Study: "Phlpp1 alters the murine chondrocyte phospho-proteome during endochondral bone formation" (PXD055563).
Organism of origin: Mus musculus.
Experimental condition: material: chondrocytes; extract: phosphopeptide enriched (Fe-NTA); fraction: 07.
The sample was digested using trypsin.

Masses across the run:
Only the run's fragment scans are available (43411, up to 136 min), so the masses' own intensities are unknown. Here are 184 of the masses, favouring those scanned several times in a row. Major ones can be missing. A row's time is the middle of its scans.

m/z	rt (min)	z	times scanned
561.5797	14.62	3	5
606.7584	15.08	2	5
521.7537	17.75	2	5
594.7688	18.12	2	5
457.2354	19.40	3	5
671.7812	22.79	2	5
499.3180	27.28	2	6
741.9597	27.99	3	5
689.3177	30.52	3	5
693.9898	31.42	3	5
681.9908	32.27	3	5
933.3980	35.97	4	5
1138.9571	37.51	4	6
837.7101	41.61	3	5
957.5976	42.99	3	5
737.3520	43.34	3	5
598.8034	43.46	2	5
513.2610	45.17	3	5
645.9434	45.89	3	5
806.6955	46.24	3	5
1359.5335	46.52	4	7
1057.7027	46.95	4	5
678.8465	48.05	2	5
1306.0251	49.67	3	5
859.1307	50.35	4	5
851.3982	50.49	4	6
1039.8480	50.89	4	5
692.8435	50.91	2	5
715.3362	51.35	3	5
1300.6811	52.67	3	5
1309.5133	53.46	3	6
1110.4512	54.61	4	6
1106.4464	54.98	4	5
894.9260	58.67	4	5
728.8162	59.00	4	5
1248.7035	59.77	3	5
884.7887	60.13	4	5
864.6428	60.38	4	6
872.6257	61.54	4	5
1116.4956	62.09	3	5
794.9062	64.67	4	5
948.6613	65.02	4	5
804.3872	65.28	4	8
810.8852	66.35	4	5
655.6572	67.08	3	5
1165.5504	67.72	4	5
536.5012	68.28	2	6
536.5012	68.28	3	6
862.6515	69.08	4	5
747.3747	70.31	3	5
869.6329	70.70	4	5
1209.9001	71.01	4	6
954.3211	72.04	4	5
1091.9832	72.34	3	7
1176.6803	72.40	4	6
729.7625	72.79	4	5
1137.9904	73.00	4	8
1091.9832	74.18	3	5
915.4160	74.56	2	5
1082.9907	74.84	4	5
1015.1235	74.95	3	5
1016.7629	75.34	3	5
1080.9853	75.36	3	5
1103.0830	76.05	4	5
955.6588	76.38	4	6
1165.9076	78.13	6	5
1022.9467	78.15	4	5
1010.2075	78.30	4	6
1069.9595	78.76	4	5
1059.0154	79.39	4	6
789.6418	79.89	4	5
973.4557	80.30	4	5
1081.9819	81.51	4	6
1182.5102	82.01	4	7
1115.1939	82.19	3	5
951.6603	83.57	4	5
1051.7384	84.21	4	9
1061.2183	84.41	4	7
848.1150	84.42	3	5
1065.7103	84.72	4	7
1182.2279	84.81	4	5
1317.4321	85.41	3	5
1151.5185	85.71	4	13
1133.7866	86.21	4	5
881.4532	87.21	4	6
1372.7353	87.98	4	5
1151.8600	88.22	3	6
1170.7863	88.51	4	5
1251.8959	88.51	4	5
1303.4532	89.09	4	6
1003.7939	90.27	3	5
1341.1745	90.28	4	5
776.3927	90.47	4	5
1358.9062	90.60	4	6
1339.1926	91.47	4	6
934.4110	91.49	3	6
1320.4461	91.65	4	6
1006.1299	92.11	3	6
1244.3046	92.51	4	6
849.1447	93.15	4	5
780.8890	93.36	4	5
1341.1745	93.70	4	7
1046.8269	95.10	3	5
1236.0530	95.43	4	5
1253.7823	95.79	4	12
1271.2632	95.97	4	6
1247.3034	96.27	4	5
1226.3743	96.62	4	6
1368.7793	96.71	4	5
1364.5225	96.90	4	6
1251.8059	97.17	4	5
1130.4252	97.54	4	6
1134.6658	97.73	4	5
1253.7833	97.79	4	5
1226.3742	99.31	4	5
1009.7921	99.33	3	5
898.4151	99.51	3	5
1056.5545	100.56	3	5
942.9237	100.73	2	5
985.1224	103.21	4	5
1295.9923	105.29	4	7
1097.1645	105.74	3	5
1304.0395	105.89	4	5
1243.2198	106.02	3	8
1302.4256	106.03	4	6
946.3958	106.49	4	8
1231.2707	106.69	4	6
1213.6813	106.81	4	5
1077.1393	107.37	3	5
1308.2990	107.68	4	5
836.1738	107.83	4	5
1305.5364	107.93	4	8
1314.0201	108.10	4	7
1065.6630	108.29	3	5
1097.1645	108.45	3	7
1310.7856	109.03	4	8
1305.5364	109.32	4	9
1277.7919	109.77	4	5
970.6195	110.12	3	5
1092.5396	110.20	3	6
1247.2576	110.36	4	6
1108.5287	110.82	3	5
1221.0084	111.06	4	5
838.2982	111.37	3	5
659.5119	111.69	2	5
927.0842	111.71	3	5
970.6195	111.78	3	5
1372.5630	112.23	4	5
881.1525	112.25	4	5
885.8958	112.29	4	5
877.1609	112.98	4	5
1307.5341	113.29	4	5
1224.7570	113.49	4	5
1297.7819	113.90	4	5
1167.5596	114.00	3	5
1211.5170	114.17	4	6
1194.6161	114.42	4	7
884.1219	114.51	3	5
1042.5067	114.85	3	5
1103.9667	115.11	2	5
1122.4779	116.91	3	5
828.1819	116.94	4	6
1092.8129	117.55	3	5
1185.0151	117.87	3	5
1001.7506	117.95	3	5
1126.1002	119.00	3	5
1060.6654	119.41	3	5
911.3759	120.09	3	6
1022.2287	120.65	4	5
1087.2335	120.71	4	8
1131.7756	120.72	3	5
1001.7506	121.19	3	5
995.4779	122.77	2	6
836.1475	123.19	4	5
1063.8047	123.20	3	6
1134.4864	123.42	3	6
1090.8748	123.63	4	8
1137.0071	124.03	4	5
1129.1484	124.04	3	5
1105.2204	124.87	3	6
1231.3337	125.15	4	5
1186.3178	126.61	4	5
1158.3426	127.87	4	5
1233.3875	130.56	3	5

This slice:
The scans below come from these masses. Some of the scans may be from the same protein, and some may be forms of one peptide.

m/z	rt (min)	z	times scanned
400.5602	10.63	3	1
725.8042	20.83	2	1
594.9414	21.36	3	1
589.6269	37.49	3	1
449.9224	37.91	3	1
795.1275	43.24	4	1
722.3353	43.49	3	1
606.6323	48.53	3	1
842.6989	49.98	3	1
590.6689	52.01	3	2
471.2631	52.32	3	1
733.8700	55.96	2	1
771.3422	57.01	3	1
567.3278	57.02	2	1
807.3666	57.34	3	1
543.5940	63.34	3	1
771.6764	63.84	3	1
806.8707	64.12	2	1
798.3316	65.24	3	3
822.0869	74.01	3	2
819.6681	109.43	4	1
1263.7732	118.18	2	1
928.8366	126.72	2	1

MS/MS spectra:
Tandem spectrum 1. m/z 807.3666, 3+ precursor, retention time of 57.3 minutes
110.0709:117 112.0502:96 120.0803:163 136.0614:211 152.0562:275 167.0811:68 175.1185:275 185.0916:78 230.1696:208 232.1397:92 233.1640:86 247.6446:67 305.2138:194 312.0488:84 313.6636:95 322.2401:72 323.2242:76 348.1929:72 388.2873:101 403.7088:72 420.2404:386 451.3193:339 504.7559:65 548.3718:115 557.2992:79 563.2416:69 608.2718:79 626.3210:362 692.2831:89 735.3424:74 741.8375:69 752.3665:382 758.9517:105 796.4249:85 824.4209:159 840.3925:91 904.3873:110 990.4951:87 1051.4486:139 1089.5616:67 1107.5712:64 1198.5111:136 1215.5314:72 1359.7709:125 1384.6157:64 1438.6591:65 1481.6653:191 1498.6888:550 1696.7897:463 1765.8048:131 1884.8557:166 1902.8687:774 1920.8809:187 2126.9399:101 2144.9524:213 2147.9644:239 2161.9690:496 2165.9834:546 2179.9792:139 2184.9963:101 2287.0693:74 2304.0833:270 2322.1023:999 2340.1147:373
Ions assigned: y16-H3PO4 = 1902.8687; y12 = 1498.6888; y14 = 1696.7897; b1 = 420.2404; y5 = 752.3665; b3-H3PO4 = 626.3210; y1 = 175.1185; intact tag = 305.2138; y12-NH3 = 1481.6653; imm F = 120.0803; b5-H3PO4 = 824.4209; y8-NH3 = 1051.4486; y9-NH3 = 1198.5111; y15-H3PO4 = 1765.8048; imm H = 110.0709; b5-H2O = 904.3873; b3-H3PO4^2+ = 313.6636; y14-NH3^2+ = 840.3925; y9^2+ = 608.2718; b2 = 557.2992; int. PS = 185.0916; y5-NH3 = 735.3424; y9 = 1215.5314; int. PS-H2O = 167.0811; y3^2+ = 247.6446; b7-H3PO4^2+ = 504.7559; y11-NH3 = 1384.6157; b8-H3PO4 = 1107.5712
Putative peptide: [TMTpro]-DHS[Phospho]PTPSVFNSDEERYR (near certain)

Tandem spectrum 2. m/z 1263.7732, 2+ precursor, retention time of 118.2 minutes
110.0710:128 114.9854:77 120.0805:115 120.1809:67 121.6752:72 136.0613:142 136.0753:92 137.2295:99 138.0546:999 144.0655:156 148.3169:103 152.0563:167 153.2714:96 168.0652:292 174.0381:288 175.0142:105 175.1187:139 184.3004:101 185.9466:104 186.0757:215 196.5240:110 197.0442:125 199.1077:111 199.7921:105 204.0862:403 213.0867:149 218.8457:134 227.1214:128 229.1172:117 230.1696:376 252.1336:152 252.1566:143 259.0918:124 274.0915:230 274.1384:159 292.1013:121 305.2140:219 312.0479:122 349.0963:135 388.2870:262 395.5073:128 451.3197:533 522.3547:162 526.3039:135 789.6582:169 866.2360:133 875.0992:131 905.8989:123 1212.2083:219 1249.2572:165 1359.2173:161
Ions assigned: none made
Putative peptide: unidentified

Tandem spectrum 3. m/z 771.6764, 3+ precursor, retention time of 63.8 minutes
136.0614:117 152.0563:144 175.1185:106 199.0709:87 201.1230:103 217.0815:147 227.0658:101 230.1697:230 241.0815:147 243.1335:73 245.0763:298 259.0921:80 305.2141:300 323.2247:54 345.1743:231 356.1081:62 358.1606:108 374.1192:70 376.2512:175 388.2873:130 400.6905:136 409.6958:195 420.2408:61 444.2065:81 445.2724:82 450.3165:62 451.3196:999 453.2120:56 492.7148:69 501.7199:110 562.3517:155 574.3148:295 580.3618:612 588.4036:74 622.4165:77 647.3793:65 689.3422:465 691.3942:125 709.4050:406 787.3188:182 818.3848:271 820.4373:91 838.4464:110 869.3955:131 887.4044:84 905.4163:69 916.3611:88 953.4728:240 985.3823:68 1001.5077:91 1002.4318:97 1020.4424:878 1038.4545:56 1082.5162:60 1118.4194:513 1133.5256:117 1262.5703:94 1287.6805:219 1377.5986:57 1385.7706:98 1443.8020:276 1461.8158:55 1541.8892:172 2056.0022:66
Ions assigned: y1 = 451.3196; b7-H3PO4 = 1020.4424; y2 = 580.3618; b7 = 1118.4194; b4-H3PO4 = 689.3422; y3 = 709.4050; intact tag = 305.2141; int. ED = 245.0763; b3-H3PO4 = 574.3148; b5-H3PO4 = 818.3848; y5 = 953.4728; b4 = 787.3188; b1 = 376.2512; y2-H2O = 562.3517; int. ES = 217.0815; int. EE-H2O = 241.0815; y3-H2O = 691.3942; b8-H3PO4 = 1133.5256; y4 = 838.4464; int. DLE = 358.1606; int. ED-H2O = 227.0658; b9-H3PO4 = 1262.5703; y4-H2O = 820.4373; b5 = 916.3611; int. ES-H2O = 199.0709; b2-H3PO4 = 445.2724; int. EE = 259.0921; int. LE = 243.1335; int. EDE = 374.1192; b6-H3PO4 = 905.4163; b6-H2O = 985.3823; int. EDE-H2O = 356.1081; y6 = 1082.5162; b10-H3PO4 = 1377.5986
Putative peptide: [TMTpro]-AS[Phospho]EDESDLEDEEEK[TMTpro] (near certain)

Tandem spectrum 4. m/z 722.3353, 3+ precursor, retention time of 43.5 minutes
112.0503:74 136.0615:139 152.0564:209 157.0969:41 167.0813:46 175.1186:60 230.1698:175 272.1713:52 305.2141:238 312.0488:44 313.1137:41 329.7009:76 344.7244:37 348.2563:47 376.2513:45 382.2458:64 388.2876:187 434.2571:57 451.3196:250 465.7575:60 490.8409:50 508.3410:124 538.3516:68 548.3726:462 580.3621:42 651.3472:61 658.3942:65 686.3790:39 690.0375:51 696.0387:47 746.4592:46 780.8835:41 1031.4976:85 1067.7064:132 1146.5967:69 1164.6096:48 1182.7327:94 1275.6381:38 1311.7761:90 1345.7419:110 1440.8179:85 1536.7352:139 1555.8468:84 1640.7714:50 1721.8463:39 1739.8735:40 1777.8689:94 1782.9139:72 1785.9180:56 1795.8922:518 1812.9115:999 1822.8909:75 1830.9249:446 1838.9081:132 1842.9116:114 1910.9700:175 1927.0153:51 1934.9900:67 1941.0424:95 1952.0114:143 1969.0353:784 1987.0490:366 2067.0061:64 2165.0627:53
Ions assigned: y1 = 451.3196; intact tag = 305.2141; b5-H3PO4^2+ = 465.7575; b1 = 434.2571; b3 = 746.4592; y2 = 580.3621
Putative peptide: [TMTpro]-ERRDS[Phospho]FS[Phospho]ENEK[TMTpro] (very likely)

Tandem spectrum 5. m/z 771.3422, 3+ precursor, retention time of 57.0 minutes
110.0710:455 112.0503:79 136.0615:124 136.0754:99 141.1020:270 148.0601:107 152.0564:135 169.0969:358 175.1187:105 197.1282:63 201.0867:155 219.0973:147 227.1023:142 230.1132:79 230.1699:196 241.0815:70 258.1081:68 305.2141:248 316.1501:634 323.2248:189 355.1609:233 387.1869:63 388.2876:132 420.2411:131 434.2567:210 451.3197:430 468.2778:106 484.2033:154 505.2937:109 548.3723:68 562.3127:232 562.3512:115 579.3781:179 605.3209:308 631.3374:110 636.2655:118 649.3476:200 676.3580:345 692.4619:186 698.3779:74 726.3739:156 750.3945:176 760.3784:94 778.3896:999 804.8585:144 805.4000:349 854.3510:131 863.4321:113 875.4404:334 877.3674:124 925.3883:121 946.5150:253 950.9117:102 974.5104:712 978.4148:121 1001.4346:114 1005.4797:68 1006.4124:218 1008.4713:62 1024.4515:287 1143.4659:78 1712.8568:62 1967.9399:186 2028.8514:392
Ions assigned: b5 = 778.3896; b7 = 974.5104; y3 = 316.1501; b6 = 875.4404; a7 = 946.5150; intact tag = 305.2141; int. PEQ = 355.1609; b3 = 562.3127; b1 = 434.2567; b4 = 649.3476; a5 = 750.3945; y2-H2O = 201.0867; int. PEQE = 484.2033; y2 = 219.0973; b4-H2O = 631.3374; b2 = 505.2937; y1 = 148.0601; b5-H2O = 760.3784; y4 = 387.1869
Putative peptide: [TMTpro]-EAGSEPVPEQES[Phospho]TEAAPAE (likely); alternatively [TMTpro]-EAGSEPVPEQEST[Phospho]EAAPAE (long shot)
These differ only in where the modification sits.

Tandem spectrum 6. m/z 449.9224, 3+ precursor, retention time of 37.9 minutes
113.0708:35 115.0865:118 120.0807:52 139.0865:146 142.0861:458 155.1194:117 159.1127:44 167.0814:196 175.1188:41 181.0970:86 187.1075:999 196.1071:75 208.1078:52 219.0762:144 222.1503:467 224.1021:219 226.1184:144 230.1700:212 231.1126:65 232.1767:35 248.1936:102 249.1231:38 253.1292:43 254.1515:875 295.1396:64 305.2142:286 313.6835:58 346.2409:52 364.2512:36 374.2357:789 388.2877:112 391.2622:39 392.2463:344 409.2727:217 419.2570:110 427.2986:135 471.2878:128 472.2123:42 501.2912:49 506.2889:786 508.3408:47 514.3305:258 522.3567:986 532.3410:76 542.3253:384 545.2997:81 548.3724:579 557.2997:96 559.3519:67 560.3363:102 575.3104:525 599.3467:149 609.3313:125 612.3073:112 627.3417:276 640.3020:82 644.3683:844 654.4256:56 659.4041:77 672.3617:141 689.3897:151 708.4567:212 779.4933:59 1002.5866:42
Ions assigned: y2 = 522.3567; b3-H3PO4 = 542.3253; intact tag = 305.2142; y4 = 708.4567; b2-H3PO4 = 471.2878; a3 = 612.3073; b3 = 640.3020; y5 = 779.4933; b1 = 472.2123
Putative peptide: [TMTpro]-S[Phospho]PAVSAK[TMTpro] (likely)

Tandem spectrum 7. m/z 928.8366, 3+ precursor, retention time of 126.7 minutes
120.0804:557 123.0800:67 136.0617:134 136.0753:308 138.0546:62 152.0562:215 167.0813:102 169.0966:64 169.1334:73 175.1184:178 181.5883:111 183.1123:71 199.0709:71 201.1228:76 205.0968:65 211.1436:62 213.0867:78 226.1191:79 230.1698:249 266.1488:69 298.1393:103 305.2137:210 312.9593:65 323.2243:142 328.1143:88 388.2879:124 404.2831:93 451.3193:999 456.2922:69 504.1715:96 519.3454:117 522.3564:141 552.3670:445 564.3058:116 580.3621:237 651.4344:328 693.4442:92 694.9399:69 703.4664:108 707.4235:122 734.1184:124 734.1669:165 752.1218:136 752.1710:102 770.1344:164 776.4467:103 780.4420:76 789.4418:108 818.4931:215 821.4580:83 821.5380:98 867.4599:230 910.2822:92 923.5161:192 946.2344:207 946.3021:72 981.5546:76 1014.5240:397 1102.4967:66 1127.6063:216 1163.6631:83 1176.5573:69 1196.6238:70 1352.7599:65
Ions assigned: y1 = 451.3193; imm F = 120.0804; y2 = 552.3670; b6 = 1014.5240; y3 = 651.4344; b5 = 867.4599; b7 = 1127.6063; intact tag = 305.2137; b4 = 707.4235; b2 = 519.3454; y5 = 821.5380; b8-H2O = 1196.6238
Putative peptide: [TMTpro]-TLTSC[Carbamidomethyl]FLSC[Carbamidomethyl]VVC[Carbamidomethyl]VEGIVTK[TMTpro] selected as M+3 (near certain)

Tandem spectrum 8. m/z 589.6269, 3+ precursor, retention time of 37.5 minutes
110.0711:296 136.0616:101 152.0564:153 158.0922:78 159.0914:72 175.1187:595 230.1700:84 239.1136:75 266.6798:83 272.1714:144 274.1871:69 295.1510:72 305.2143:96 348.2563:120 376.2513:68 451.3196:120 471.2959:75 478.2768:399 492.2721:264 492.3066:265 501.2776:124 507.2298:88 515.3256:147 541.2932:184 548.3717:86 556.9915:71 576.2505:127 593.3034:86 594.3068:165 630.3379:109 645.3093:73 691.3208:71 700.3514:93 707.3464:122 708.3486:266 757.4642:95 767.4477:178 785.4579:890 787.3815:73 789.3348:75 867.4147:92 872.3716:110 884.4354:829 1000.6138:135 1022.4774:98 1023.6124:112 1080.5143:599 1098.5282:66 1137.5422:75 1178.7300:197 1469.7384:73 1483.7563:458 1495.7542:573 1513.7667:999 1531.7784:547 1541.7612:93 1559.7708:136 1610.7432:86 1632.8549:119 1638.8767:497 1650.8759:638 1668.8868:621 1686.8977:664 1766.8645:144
Ions assigned: b5-H3PO4 = 785.4579; y7 = 884.4354; y1 = 175.1187; imm H = 110.0711; b2-NH3 = 515.3256; parent = 1766.8645; a1 = 348.2563; intact tag = 305.2143; y5 = 700.3514; y7-NH3 = 867.4147; b2^2+ = 266.6798; y1-NH3 = 158.0922; y10-H3PO4 = 1137.5422; y6 = 787.3815; y2-NH3 = 295.1510; imm W = 159.0914; b1 = 376.2513
Putative peptide: [TMTpro]-ARPSS[Phospho]PSTTWHR (very likely); alternatively [TMTpro]-ARPS[Phospho]SPSTTWHR (long shot)
These differ only in where the modification sits.

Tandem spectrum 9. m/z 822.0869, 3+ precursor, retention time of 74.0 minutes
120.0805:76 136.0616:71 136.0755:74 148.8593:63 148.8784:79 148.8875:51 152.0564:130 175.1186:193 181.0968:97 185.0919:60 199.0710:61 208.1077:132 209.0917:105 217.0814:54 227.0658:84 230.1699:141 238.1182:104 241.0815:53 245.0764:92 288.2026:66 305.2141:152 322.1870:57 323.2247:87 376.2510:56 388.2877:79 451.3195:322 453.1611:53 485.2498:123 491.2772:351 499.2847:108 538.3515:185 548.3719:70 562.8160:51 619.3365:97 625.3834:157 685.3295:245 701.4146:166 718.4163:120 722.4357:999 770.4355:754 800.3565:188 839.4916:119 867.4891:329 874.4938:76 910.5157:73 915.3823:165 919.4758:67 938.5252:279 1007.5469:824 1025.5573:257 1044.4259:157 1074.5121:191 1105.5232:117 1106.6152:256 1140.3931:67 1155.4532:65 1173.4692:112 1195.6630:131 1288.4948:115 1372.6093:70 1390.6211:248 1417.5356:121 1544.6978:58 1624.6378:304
Ions assigned: y4 = 722.4357; b5-H3PO4 = 770.4355; b2 = 491.2772; b6-H3PO4 = 867.4891; y1 = 451.3195; b7-H3PO4 = 938.5252; b8-H3PO4 = 1025.5573; y2 = 538.3515; b4 = 701.4146; y3 = 625.3834; intact tag = 305.2141; b10-H3PO4 = 1195.6630; b8-H2O = 1105.5232; y6 = 910.5157; int. PS = 185.0919
Putative peptide: [TMTpro]-DAPIS[Phospho]PASVASSSSTPSSK[TMTpro] (near certain)

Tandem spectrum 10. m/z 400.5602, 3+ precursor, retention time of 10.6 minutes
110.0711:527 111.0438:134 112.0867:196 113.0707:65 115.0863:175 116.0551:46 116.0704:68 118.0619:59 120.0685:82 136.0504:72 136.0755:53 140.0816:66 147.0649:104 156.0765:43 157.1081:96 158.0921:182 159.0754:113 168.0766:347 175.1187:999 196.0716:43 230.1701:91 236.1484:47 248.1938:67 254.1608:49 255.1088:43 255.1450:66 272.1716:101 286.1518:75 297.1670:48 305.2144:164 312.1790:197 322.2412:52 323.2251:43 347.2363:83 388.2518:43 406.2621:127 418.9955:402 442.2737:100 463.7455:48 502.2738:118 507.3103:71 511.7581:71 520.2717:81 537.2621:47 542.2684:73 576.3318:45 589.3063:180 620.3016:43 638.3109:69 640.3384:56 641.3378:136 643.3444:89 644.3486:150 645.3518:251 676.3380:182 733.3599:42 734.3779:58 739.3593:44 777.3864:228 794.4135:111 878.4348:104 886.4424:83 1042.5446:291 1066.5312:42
Ions assigned: y1 = 175.1187; y7-NH3 = 777.3864; imm R-NH3 = 112.0867; y6-NH3 = 676.3380; y1-NH3 = 158.0921; y5-NH3 = 589.3063; intact tag = 305.2144; b1 = 406.2621; y4-NH3 = 502.2738; y7 = 794.4135; y1-H2O = 157.1081; b2 = 507.3103; b3-H2O = 576.3318
Putative peptide: [TMTpro]-TTSSSTRR (very likely)

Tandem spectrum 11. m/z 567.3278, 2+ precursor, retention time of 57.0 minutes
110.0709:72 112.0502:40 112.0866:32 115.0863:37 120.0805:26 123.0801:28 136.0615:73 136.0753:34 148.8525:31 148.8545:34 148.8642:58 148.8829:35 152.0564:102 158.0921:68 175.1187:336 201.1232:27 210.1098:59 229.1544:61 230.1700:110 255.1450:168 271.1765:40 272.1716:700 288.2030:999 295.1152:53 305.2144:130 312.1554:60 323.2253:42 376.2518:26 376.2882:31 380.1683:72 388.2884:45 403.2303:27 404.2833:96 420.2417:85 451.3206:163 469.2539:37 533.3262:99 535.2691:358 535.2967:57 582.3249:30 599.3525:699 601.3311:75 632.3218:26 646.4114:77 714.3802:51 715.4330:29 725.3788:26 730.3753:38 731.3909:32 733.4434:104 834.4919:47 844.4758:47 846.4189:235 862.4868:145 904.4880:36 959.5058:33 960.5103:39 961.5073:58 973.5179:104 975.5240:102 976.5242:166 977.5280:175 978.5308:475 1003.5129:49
Ions assigned: y2 = 272.1716; y1 = 175.1187; y2-NH3 = 255.1450; b5 = 862.4868; intact tag = 305.2144; b4 = 733.4434; b2 = 533.3262; b1 = 404.2833; b3 = 646.4114; y5 = 601.3311; y1-NH3 = 158.0921; a5 = 834.4919; b5-H2O = 844.4758; y6 = 730.3753; imm R-NH3 = 112.0866; a1 = 376.2882; b4-H2O = 715.4330
Putative peptide: [TMTpro]-VELSEPR (near certain)
Looks chimeric with: [TMTpro]-DDPVDLR (2+, m/z 567.31): y2 = 288.2030; y3 = 403.2303; b2 = 535.2691; y5 = 599.3525; b3 = 632.3218; y6 = 714.3802; b4 = 731.3909; b5 = 846.4189; b6 = 959.5058

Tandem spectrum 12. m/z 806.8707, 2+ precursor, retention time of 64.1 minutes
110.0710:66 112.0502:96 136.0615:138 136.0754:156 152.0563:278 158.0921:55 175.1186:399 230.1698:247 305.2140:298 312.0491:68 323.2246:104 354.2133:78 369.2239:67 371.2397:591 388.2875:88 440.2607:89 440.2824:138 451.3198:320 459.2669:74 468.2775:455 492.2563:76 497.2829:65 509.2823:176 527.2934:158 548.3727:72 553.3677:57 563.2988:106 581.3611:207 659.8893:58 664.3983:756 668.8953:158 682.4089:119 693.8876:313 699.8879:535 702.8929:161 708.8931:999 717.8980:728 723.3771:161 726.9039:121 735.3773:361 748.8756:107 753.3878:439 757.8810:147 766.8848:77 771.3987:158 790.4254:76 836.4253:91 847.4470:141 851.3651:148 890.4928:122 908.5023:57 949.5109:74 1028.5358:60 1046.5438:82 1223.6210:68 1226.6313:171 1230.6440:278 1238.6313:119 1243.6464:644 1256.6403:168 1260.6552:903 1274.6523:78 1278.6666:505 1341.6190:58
Ions assigned: b3-H3PO4 = 664.3983; y3 = 371.2397; b1 = 468.2775; y7-H3PO4 = 753.3878; y1 = 175.1186; intact tag = 305.2140; b2 = 581.3611; y5-H3PO4 = 527.2934; imm Y = 136.0754; y7 = 851.3651; parent-H3PO4^2+ = 757.8810; a1 = 440.2824; b5-H3PO4 = 890.4928; y4-H3PO4 = 440.2607; y3-NH3 = 354.2133; a2 = 553.3677; y1-NH3 = 158.0921
Putative peptide: [TMTpro]-YIT[Phospho]PESS[Phospho]PVR (very likely)

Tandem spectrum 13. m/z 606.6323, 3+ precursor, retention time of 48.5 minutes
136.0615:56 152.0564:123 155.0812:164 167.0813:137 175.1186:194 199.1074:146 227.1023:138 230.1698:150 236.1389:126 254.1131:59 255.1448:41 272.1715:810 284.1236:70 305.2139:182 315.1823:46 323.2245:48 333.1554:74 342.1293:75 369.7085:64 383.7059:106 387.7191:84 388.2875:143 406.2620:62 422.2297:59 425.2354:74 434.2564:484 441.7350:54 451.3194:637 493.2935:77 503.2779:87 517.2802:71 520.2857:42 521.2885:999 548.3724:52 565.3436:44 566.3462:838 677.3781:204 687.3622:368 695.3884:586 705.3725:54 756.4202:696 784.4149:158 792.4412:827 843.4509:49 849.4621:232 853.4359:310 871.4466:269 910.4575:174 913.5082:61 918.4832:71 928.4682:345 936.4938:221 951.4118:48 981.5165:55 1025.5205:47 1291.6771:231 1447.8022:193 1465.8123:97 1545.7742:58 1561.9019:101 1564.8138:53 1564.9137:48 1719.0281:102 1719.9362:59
Ions assigned: b2 = 521.2885; y2 = 566.3462; y4 = 792.4412; y1 = 451.3194; y3 = 695.3884; b1 = 434.2564; b4-H3PO4 = 687.3622; b7-H3PO4 = 928.4682; b6-H3PO4 = 871.4466; y5 = 849.4621; y6 = 936.4938; y3-H2O = 677.3781; intact tag = 305.2139; int. GP = 155.0812; b5-H3PO4 = 784.4149; int. PE-CO = 199.1074; int. PE = 227.1023; b2-H2O = 503.2779; y4-H2O^2+ = 387.7191; a2 = 493.2935; int. PED = 342.1293; y5^2+ = 425.2354; y7^2+ = 517.2802; y6-H2O = 918.4832; int. GPE = 284.1236; a1 = 406.2620; b6-H2O = 951.4118; b8-H3PO4 = 1025.5205
Putative peptide: [TMTpro]-ESPS[Phospho]PSGPEDK[TMTpro] (near certain)

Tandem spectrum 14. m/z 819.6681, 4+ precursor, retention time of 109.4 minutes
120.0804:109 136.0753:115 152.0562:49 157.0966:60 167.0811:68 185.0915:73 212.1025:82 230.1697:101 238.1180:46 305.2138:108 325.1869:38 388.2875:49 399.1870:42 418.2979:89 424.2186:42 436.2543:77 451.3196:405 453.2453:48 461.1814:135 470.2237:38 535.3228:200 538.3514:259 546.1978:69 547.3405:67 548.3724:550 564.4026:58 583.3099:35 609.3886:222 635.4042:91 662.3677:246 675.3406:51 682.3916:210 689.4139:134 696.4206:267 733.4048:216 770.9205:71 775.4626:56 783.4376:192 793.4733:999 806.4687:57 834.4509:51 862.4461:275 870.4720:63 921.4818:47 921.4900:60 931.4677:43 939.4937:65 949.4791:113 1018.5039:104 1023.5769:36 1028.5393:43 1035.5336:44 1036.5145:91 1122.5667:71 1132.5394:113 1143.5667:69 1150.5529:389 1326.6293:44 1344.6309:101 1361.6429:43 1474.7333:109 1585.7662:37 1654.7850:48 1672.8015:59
Ions assigned: y5 = 793.4733; y1 = 451.3196; b8 = 1150.5529; b5 = 862.4461; y4 = 696.4206; y2 = 538.3514; b3 = 662.3677; y3 = 609.3886; b4 = 733.4048; b6 = 949.4791; b8-H2O = 1132.5394; b11 = 1474.7333; intact tag = 305.2138; b7-H2O = 1018.5039; b10-NH3 = 1344.6309; b7 = 1036.5145; b1 = 418.2979; int. NP = 212.1025; int. PS = 185.0915; int. PS-H2O = 167.0811; b2 = 547.3405; int. PS-CO = 157.0966; b13-NH3 = 1672.8015; y5-H2O = 775.4626; a5 = 834.4509; int. PNLQ = 453.2453; a6 = 921.4818; b10 = 1361.6429; b6-H2O = 931.4677; int. PNL = 325.1869; b12-NH3 = 1585.7662
Putative peptide: [TMTpro]-LEDAESSNPNLQSLLS[Phospho]TDALPSASK[TMTpro] (toss-up); alternatively [TMTpro]-LEDAESSNPNLQS[Phospho]LLSTDALPSASK[TMTpro] (long shot); alternatively [TMTpro]-LEDAESSNPNLQSLLST[Phospho]DALPSASK[TMTpro] (long shot)
These differ only in where the modification sits.

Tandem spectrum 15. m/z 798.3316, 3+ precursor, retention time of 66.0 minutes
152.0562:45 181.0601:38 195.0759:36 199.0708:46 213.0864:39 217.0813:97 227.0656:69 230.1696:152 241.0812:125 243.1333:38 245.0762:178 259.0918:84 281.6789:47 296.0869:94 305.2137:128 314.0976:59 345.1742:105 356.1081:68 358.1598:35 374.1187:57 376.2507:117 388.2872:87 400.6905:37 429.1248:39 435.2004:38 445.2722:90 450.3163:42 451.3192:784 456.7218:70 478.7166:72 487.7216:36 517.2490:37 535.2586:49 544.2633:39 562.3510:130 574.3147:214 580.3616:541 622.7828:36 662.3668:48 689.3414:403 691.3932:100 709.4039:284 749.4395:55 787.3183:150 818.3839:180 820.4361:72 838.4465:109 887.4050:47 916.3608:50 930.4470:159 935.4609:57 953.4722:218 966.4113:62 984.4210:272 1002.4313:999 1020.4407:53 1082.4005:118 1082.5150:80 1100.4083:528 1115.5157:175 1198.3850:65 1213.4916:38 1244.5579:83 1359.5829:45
Against scan 3, this peptide measures about 79.97 Da heavier. Shared peaks include scan 3's b4, b5, y1, y2, y3, y4, y5 and y6. Shifted by that mass: scan 3's b7 to 1198.3850.
Ions assigned: y1 = 451.3192; y2 = 580.3616; b7-H3PO4 = 1100.4083; b4-H3PO4 = 689.3414; y3 = 709.4039; y5 = 953.4722; b3-H3PO4 = 574.3147; b5-H3PO4 = 818.3839; int. ED = 245.0762; b4 = 787.3183; y2-H2O = 562.3510; intact tag = 305.2137; int. EE-H2O = 241.0812; b1 = 376.2507; y4 = 838.4465; y3-H2O = 691.3932; int. ED-CO = 217.0813; b2-H3PO4 = 445.2722; int. EE = 259.0918; y6 = 1082.5150; y4-H2O = 820.4361; int. ED-H2O = 227.0656; int. EDE-H2O = 356.1081; b7 = 1198.3850; y5-H2O = 935.4609; int. EDE = 374.1187; b5 = 916.3608; y2-H2O^2+ = 281.6789; b8-H3PO4 = 1213.4916; int. LE = 243.1333; int. DLE = 358.1598
Putative peptide: [TMTpro]-AS[Phospho]EDES[Phospho]DLEDEEEK[TMTpro] (near certain)

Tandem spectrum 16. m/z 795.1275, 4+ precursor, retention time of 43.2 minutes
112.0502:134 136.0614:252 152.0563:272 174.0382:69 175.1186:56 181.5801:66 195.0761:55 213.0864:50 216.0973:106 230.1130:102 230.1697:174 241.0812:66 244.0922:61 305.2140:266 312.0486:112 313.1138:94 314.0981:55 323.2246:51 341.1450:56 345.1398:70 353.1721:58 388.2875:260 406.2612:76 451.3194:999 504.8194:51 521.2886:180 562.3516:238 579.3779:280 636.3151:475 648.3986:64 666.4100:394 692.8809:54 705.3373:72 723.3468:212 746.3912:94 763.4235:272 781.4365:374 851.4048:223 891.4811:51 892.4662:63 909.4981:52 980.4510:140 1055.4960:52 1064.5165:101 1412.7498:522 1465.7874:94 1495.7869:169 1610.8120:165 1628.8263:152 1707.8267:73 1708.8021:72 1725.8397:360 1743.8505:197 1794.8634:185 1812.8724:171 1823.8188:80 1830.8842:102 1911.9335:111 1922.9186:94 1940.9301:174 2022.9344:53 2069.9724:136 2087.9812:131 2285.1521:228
Ions assigned: y1 = 451.3194; b7 = 1412.7498; b3 = 636.3151; y3 = 666.4100; y4 = 781.4365; b10-H2O = 1725.8397; y2 = 579.3779; y4-H2O = 763.4235; intact tag = 305.2140; y2-NH3 = 562.3516; b5 = 851.4048; b4 = 723.3468; b10 = 1743.8505; b2 = 521.2886; b12-H2O = 1940.9301; b11-H2O = 1812.8724; b8-H2O = 1495.7869; b9-H2O = 1610.8120; b9 = 1628.8263; b6 = 980.4510; b13-H2O = 2069.9724; b13 = 2087.9812; int. SQ = 216.0973; b11 = 1830.8842; b1 = 406.2612; b4-H2O = 705.3373; int. SQE = 345.1398; y3-H2O = 648.3986; y5-NH3 = 892.4662; int. QD = 244.0922; y5 = 909.4981; y5-H2O = 891.4811
Putative peptide: [TMTpro]-TDDSQEK[TMTpro]TDDSQET[Phospho]QDSQK[TMTpro] (toss-up); alternatively [TMTpro]-TDDSQEK[TMTpro]TDDS[Phospho]QETQDSQK[TMTpro] (long shot); alternatively [TMTpro]-TDDSQEK[TMTpro]T[Phospho]DDSQETQDSQK[TMTpro] (long shot)
These differ only in where the modification sits.

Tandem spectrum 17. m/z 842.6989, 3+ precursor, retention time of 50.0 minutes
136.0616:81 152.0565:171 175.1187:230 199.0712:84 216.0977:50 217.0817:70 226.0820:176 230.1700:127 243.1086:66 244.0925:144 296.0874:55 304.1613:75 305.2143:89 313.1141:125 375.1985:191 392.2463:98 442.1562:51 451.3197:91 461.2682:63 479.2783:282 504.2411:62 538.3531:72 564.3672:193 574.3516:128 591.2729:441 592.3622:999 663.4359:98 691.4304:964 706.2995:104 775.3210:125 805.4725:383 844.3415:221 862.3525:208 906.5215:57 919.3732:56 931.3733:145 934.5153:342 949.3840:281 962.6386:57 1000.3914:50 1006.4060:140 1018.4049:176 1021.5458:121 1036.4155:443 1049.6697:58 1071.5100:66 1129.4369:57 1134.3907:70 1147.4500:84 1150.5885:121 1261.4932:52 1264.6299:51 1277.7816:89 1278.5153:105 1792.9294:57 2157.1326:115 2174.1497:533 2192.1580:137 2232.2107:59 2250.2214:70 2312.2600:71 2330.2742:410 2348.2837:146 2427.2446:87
Ions assigned: b3 = 592.3622; b4 = 691.4304; y10-H3PO4 = 1036.4155; y5 = 591.2729; b5 = 805.4725; b6 = 934.5153; b2 = 479.2783; y9-H3PO4 = 949.3840; y1 = 175.1187; y8-H3PO4 = 862.3525; a3 = 564.3672; y3 = 375.1985; int. NE-H2O = 226.0820; int. NE = 244.0925; b3-H2O = 574.3516; y7-H3PO4 = 775.3210; b8 = 1150.5885; b7 = 1021.5458; y12-H3PO4 = 1278.5153; y6 = 706.2995; a4 = 663.4359; b1 = 392.2463; intact tag = 305.2143; int. ES-H2O = 199.0712; y2 = 304.1613; int. ES = 217.0817; y10 = 1134.3907; int. NQ = 243.1086; b2-H2O = 461.2682; y4 = 504.2411; a6 = 906.5215; b9 = 1264.6299; int. QS = 216.0977
Putative peptide: [TMTpro]-SSLVNESENQSSSS[Phospho]DSEAER (very likely); alternatively [TMTpro]-SSLVNESENQSSS[Phospho]SDSEAER (long shot)
These differ only in where the modification sits.

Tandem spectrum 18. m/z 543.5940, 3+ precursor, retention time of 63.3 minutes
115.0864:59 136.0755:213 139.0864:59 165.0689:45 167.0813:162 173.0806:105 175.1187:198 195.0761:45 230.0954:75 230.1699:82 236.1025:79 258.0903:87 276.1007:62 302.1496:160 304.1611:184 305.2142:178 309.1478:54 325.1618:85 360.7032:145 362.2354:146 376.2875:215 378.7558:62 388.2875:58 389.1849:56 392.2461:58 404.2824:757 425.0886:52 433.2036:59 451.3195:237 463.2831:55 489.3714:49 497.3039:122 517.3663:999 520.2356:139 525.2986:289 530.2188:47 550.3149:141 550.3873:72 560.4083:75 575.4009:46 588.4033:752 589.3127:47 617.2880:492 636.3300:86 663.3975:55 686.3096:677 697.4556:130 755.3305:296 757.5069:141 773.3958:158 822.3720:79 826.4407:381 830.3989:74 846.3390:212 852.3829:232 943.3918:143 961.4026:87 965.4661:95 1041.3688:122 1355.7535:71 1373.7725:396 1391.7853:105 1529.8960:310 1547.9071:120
Ions assigned: b2 = 517.3663; b1 = 404.2824; b3 = 588.4033; y6-H3PO4 = 686.3096; y5 = 617.2880; a1 = 376.2875; y7-H3PO4 = 846.3390; y1 = 175.1187; y2 = 304.1611; intact tag = 305.2142; y8-H3PO4 = 943.3918; y4 = 520.2356; y8 = 1041.3688; int. PC[Carbamidomethyl] = 258.0903; int. PC[Carbamidomethyl]-CO = 230.0954; a3 = 560.4083; y3 = 433.2036; y5^2+ = 309.1478; int. PC[Carbamidomethyl]S[Phospho] = 425.0886; a2 = 489.3714
Putative peptide: [TMTpro]-VLAPC[Carbamidomethyl]S[Phospho]PSEER (near certain)

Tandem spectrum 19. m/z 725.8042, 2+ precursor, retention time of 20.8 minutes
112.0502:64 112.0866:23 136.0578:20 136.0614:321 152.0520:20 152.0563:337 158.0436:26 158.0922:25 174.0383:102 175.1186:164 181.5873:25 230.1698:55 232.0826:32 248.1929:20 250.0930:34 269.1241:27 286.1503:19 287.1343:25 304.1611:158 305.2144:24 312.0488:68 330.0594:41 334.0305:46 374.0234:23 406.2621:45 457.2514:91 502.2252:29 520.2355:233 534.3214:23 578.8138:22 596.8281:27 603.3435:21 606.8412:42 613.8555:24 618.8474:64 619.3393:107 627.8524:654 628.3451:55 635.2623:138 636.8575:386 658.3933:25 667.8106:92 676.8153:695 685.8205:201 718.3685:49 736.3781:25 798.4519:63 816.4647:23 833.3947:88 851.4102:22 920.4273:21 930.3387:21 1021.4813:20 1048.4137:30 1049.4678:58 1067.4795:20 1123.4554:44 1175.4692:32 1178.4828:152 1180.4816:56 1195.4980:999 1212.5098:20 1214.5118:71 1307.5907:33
Ions assigned: parent-H3PO4^2+ = 676.8153; y4 = 520.2355; y1 = 175.1186; y2 = 304.1611; y5 = 635.2623; b5-H3PO4 = 833.3947; b7-H3PO4 = 1049.4678; b4-H3PO4 = 718.3685; b1 = 406.2621; y4-H2O = 502.2252; y2-NH3 = 287.1343; y1-NH3 = 158.0922; intact tag = 305.2144; b2 = 534.3214; imm R-NH3 = 112.0866; b6-H3PO4 = 920.4273; b3-H3PO4 = 603.3435; y2-H2O = 286.1503
Putative peptide: [TMTpro]-TQS[Phospho]DDSEER (near certain)

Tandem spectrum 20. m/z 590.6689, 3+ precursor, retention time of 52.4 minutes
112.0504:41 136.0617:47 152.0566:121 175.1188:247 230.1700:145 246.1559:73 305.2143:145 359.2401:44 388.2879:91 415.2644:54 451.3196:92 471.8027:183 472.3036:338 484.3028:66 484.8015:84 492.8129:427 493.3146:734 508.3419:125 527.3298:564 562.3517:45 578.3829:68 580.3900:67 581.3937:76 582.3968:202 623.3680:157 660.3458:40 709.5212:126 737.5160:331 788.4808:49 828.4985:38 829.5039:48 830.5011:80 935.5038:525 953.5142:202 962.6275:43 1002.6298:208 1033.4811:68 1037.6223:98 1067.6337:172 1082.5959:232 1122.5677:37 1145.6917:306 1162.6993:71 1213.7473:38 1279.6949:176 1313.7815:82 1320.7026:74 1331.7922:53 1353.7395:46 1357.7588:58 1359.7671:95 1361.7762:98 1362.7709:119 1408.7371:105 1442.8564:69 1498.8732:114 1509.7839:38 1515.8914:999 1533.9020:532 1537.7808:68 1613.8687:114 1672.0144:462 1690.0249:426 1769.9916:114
Ions assigned: y5 = 527.3298; y11-H3PO4 = 935.5038; b1 = 737.5160; b7-H3PO4 = 1145.6917; y1 = 175.1188; b5-NH3 = 1002.6298; intact tag = 305.2143; a1 = 709.5212; parent = 1769.9916; b9-H3PO4 = 1313.7815; y2 = 246.1559; y11 = 1033.4811; y3 = 359.2401; b4 = 962.6275
Putative peptide: [TMTpro]-K[TMTpro]PGAGGS[Phospho]PALAR (near certain)

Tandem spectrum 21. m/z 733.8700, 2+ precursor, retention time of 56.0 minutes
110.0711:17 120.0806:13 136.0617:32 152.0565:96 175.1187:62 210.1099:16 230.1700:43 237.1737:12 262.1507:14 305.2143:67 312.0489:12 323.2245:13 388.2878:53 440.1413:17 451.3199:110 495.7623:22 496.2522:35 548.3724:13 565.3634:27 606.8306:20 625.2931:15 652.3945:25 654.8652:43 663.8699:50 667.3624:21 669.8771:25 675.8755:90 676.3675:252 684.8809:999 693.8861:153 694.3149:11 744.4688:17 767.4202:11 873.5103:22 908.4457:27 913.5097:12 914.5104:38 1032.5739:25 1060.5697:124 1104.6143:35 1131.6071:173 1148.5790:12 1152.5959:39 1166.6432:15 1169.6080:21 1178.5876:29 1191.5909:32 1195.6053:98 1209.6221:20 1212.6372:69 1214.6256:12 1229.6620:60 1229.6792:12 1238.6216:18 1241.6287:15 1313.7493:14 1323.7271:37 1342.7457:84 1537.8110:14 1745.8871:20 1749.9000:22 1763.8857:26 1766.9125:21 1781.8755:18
Ions assigned: parent-H3PO4^2+ = 684.8809; intact tag = 305.2143; y1 = 175.1187; y4 = 496.2522; y8-H3PO4 = 908.4457; b5-H3PO4 = 873.5103; b4-H3PO4 = 744.4688; y5 = 625.2931; y2 = 262.1507; imm F = 120.0806; y6-H3PO4 = 694.3149
Putative peptide: [TMTpro]-RTLS[Phospho]ESFSR (very likely); alternatively [TMTpro]-RT[Phospho]LSESFSR (long shot)
These differ only in where the modification sits.

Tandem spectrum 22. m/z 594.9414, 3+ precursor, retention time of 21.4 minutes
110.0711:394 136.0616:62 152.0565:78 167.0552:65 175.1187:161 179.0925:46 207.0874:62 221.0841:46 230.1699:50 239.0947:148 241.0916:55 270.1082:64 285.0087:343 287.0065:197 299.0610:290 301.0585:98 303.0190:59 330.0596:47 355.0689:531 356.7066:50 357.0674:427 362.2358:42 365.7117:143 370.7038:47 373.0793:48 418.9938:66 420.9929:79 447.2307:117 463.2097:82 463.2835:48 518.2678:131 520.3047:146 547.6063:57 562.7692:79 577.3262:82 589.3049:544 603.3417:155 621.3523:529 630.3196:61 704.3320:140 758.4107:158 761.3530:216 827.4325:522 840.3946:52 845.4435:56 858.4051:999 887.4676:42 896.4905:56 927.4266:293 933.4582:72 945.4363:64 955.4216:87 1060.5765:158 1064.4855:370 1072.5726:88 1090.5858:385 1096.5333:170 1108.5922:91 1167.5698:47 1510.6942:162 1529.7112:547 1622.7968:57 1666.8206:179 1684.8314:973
Ions assigned: y9 = 858.4051; y6 = 589.3049; b4 = 621.3523; b6-H3PO4 = 827.4325; imm H = 110.0711; y11-H3PO4 = 1064.4855; y10-H3PO4 = 927.4266; y8 = 761.3530; b9-H3PO4 = 1096.5333; y1 = 175.1187; b5 = 758.4107; b4-H2O = 603.3417; b3 = 520.3047; y7 = 704.3320; y5 = 518.2678; y4 = 447.2307; b6^2+ = 463.2097; int. PGD = 270.1082; y9-H2O = 840.3946; b2 = 463.2835; b10-H3PO4 = 1167.5698; b5-H2O^2+ = 370.7038; b1 = 362.2358
Putative peptide: [TMTpro]-GTGTHS[Phospho]PGDAAGSQR (near certain)

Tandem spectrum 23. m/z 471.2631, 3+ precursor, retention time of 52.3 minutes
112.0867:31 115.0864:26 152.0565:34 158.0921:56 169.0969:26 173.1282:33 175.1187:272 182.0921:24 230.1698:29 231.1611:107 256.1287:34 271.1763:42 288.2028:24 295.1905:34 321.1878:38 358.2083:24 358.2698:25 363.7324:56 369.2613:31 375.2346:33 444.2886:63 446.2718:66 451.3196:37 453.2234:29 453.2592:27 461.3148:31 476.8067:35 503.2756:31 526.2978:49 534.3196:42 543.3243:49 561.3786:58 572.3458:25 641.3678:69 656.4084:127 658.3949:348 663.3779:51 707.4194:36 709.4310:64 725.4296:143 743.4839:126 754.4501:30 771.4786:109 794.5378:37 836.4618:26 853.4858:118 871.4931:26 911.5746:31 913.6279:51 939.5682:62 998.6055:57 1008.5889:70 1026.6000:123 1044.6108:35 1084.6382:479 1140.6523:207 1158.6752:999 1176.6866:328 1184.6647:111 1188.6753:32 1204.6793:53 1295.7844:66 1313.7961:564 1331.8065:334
Ions assigned: b3-H3PO4 = 658.3949; y1 = 175.1187; y7-H3PO4 = 725.4296; y6 = 656.4084; b7-H3PO4 = 1026.6000; y8-H3PO4 = 853.4858; b4-H3PO4 = 771.4786; b1^2+ = 231.1611; y4 = 446.2718; b6-H3PO4 = 939.5682; a2 = 561.3786; y1-NH3 = 158.0921; y5 = 543.3243; y5-NH3 = 526.2978; y2-NH3 = 271.1763; int. PAS = 256.1287; b2^2+ = 295.1905; y3 = 375.2346; b1 = 461.3148; imm R-NH3 = 112.0867; b2-NH3 = 572.3458; y3-NH3 = 358.2083; y2 = 288.2028
Putative peptide: [TMTpro]-RQS[Phospho]LPASIR (near certain)

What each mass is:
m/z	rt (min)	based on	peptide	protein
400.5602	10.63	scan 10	[TMTpro]-TTSSSTRR	KRT1 of Homo sapiens (or a close relative), a contaminant
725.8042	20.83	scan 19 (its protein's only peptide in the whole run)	[TMTpro]-TQS[Phospho]DDSEER	Dcaf5 (rests on one peptide)
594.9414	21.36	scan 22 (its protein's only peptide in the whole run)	[TMTpro]-GTGTHS[Phospho]PGDAAGSQR	Cox4i2 (rests on one peptide)
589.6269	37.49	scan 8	[TMTpro]-ARPSS[Phospho]PSTTWHR (site uncertain)	Map7d1
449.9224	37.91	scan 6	[TMTpro]-S[Phospho]PAVSAK[TMTpro] (uncertain)	Tcf7l1, if the peptide is right
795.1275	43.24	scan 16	[TMTpro]-TDDSQEK[TMTpro]TDDSQET[Phospho]QDSQK[TMTpro] (site uncertain)	Mcm3
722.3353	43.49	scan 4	[TMTpro]-ERRDS[Phospho]FS[Phospho]ENEK[TMTpro]	Cwc22
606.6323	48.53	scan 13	[TMTpro]-ESPS[Phospho]PSGPEDK[TMTpro]	Map7d1
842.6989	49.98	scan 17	[TMTpro]-SSLVNESENQSSSS[Phospho]DSEAER (site uncertain)	Tcf7l1
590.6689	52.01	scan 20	[TMTpro]-K[TMTpro]PGAGGS[Phospho]PALAR	Map7d1
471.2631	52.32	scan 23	[TMTpro]-RQS[Phospho]LPASIR	Map7d1
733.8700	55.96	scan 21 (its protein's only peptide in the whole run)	[TMTpro]-RTLS[Phospho]ESFSR (site uncertain)	Cdk14 (rests on one peptide)
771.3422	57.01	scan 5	[TMTpro]-EAGSEPVPEQES[Phospho]TEAAPAE (site uncertain)	Fip1l1
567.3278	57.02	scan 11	[TMTpro]-VELSEPR	Mcm3
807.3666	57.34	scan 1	[TMTpro]-DHS[Phospho]PTPSVFNSDEERYR	Fip1l1
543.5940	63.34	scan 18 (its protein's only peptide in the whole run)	[TMTpro]-VLAPC[Carbamidomethyl]S[Phospho]PSEER	Itpkb (rests on one peptide)
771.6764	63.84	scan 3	[TMTpro]-AS[Phospho]EDESDLEDEEEK[TMTpro]	Mcm3
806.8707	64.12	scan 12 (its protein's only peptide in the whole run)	[TMTpro]-YIT[Phospho]PESS[Phospho]PVR	Tbc1d16 (rests on one peptide)
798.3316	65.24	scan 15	[TMTpro]-AS[Phospho]EDES[Phospho]DLEDEEEK[TMTpro]	Mcm3
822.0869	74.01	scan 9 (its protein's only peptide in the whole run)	[TMTpro]-DAPIS[Phospho]PASVASSSSTPSSK[TMTpro]	Tle4 (rests on one peptide)
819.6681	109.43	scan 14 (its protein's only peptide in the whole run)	[TMTpro]-LEDAESSNPNLQSLLS[Phospho]TDALPSASK[TMTpro] (site uncertain)	Asf1a (rests on one peptide)
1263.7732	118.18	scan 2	unknown	-
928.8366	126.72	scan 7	[TMTpro]-TLTSC[Carbamidomethyl]FLSC[Carbamidomethyl]VVC[Carbamidomethyl]VEGIVTK[TMTpro] selected as M+3	Mcm3

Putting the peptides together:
- Scans 1 and 5: 2 peptides of Pre-mRNA 3'-end-processing factor FIP1 (Fip1l1, Q9D824). These scans cover residues 477-493 and 563-581 of its 581 residues.
- Scans 3, 7, 11, 15 and 16: 4 peptides of DNA replication licensing factor MCM3 (Mcm3, P25206). These scans cover residues 115-133, 667-680 and 722-747 of its 812 residues.
- Scans 8, 13, 20 and 23: 4 peptides of MAP7 domain-containing protein 1 (Map7d1, A2AJI0). These scans cover residues 395-406, 442-450, 465-476 and 516-526 of its 846 residues.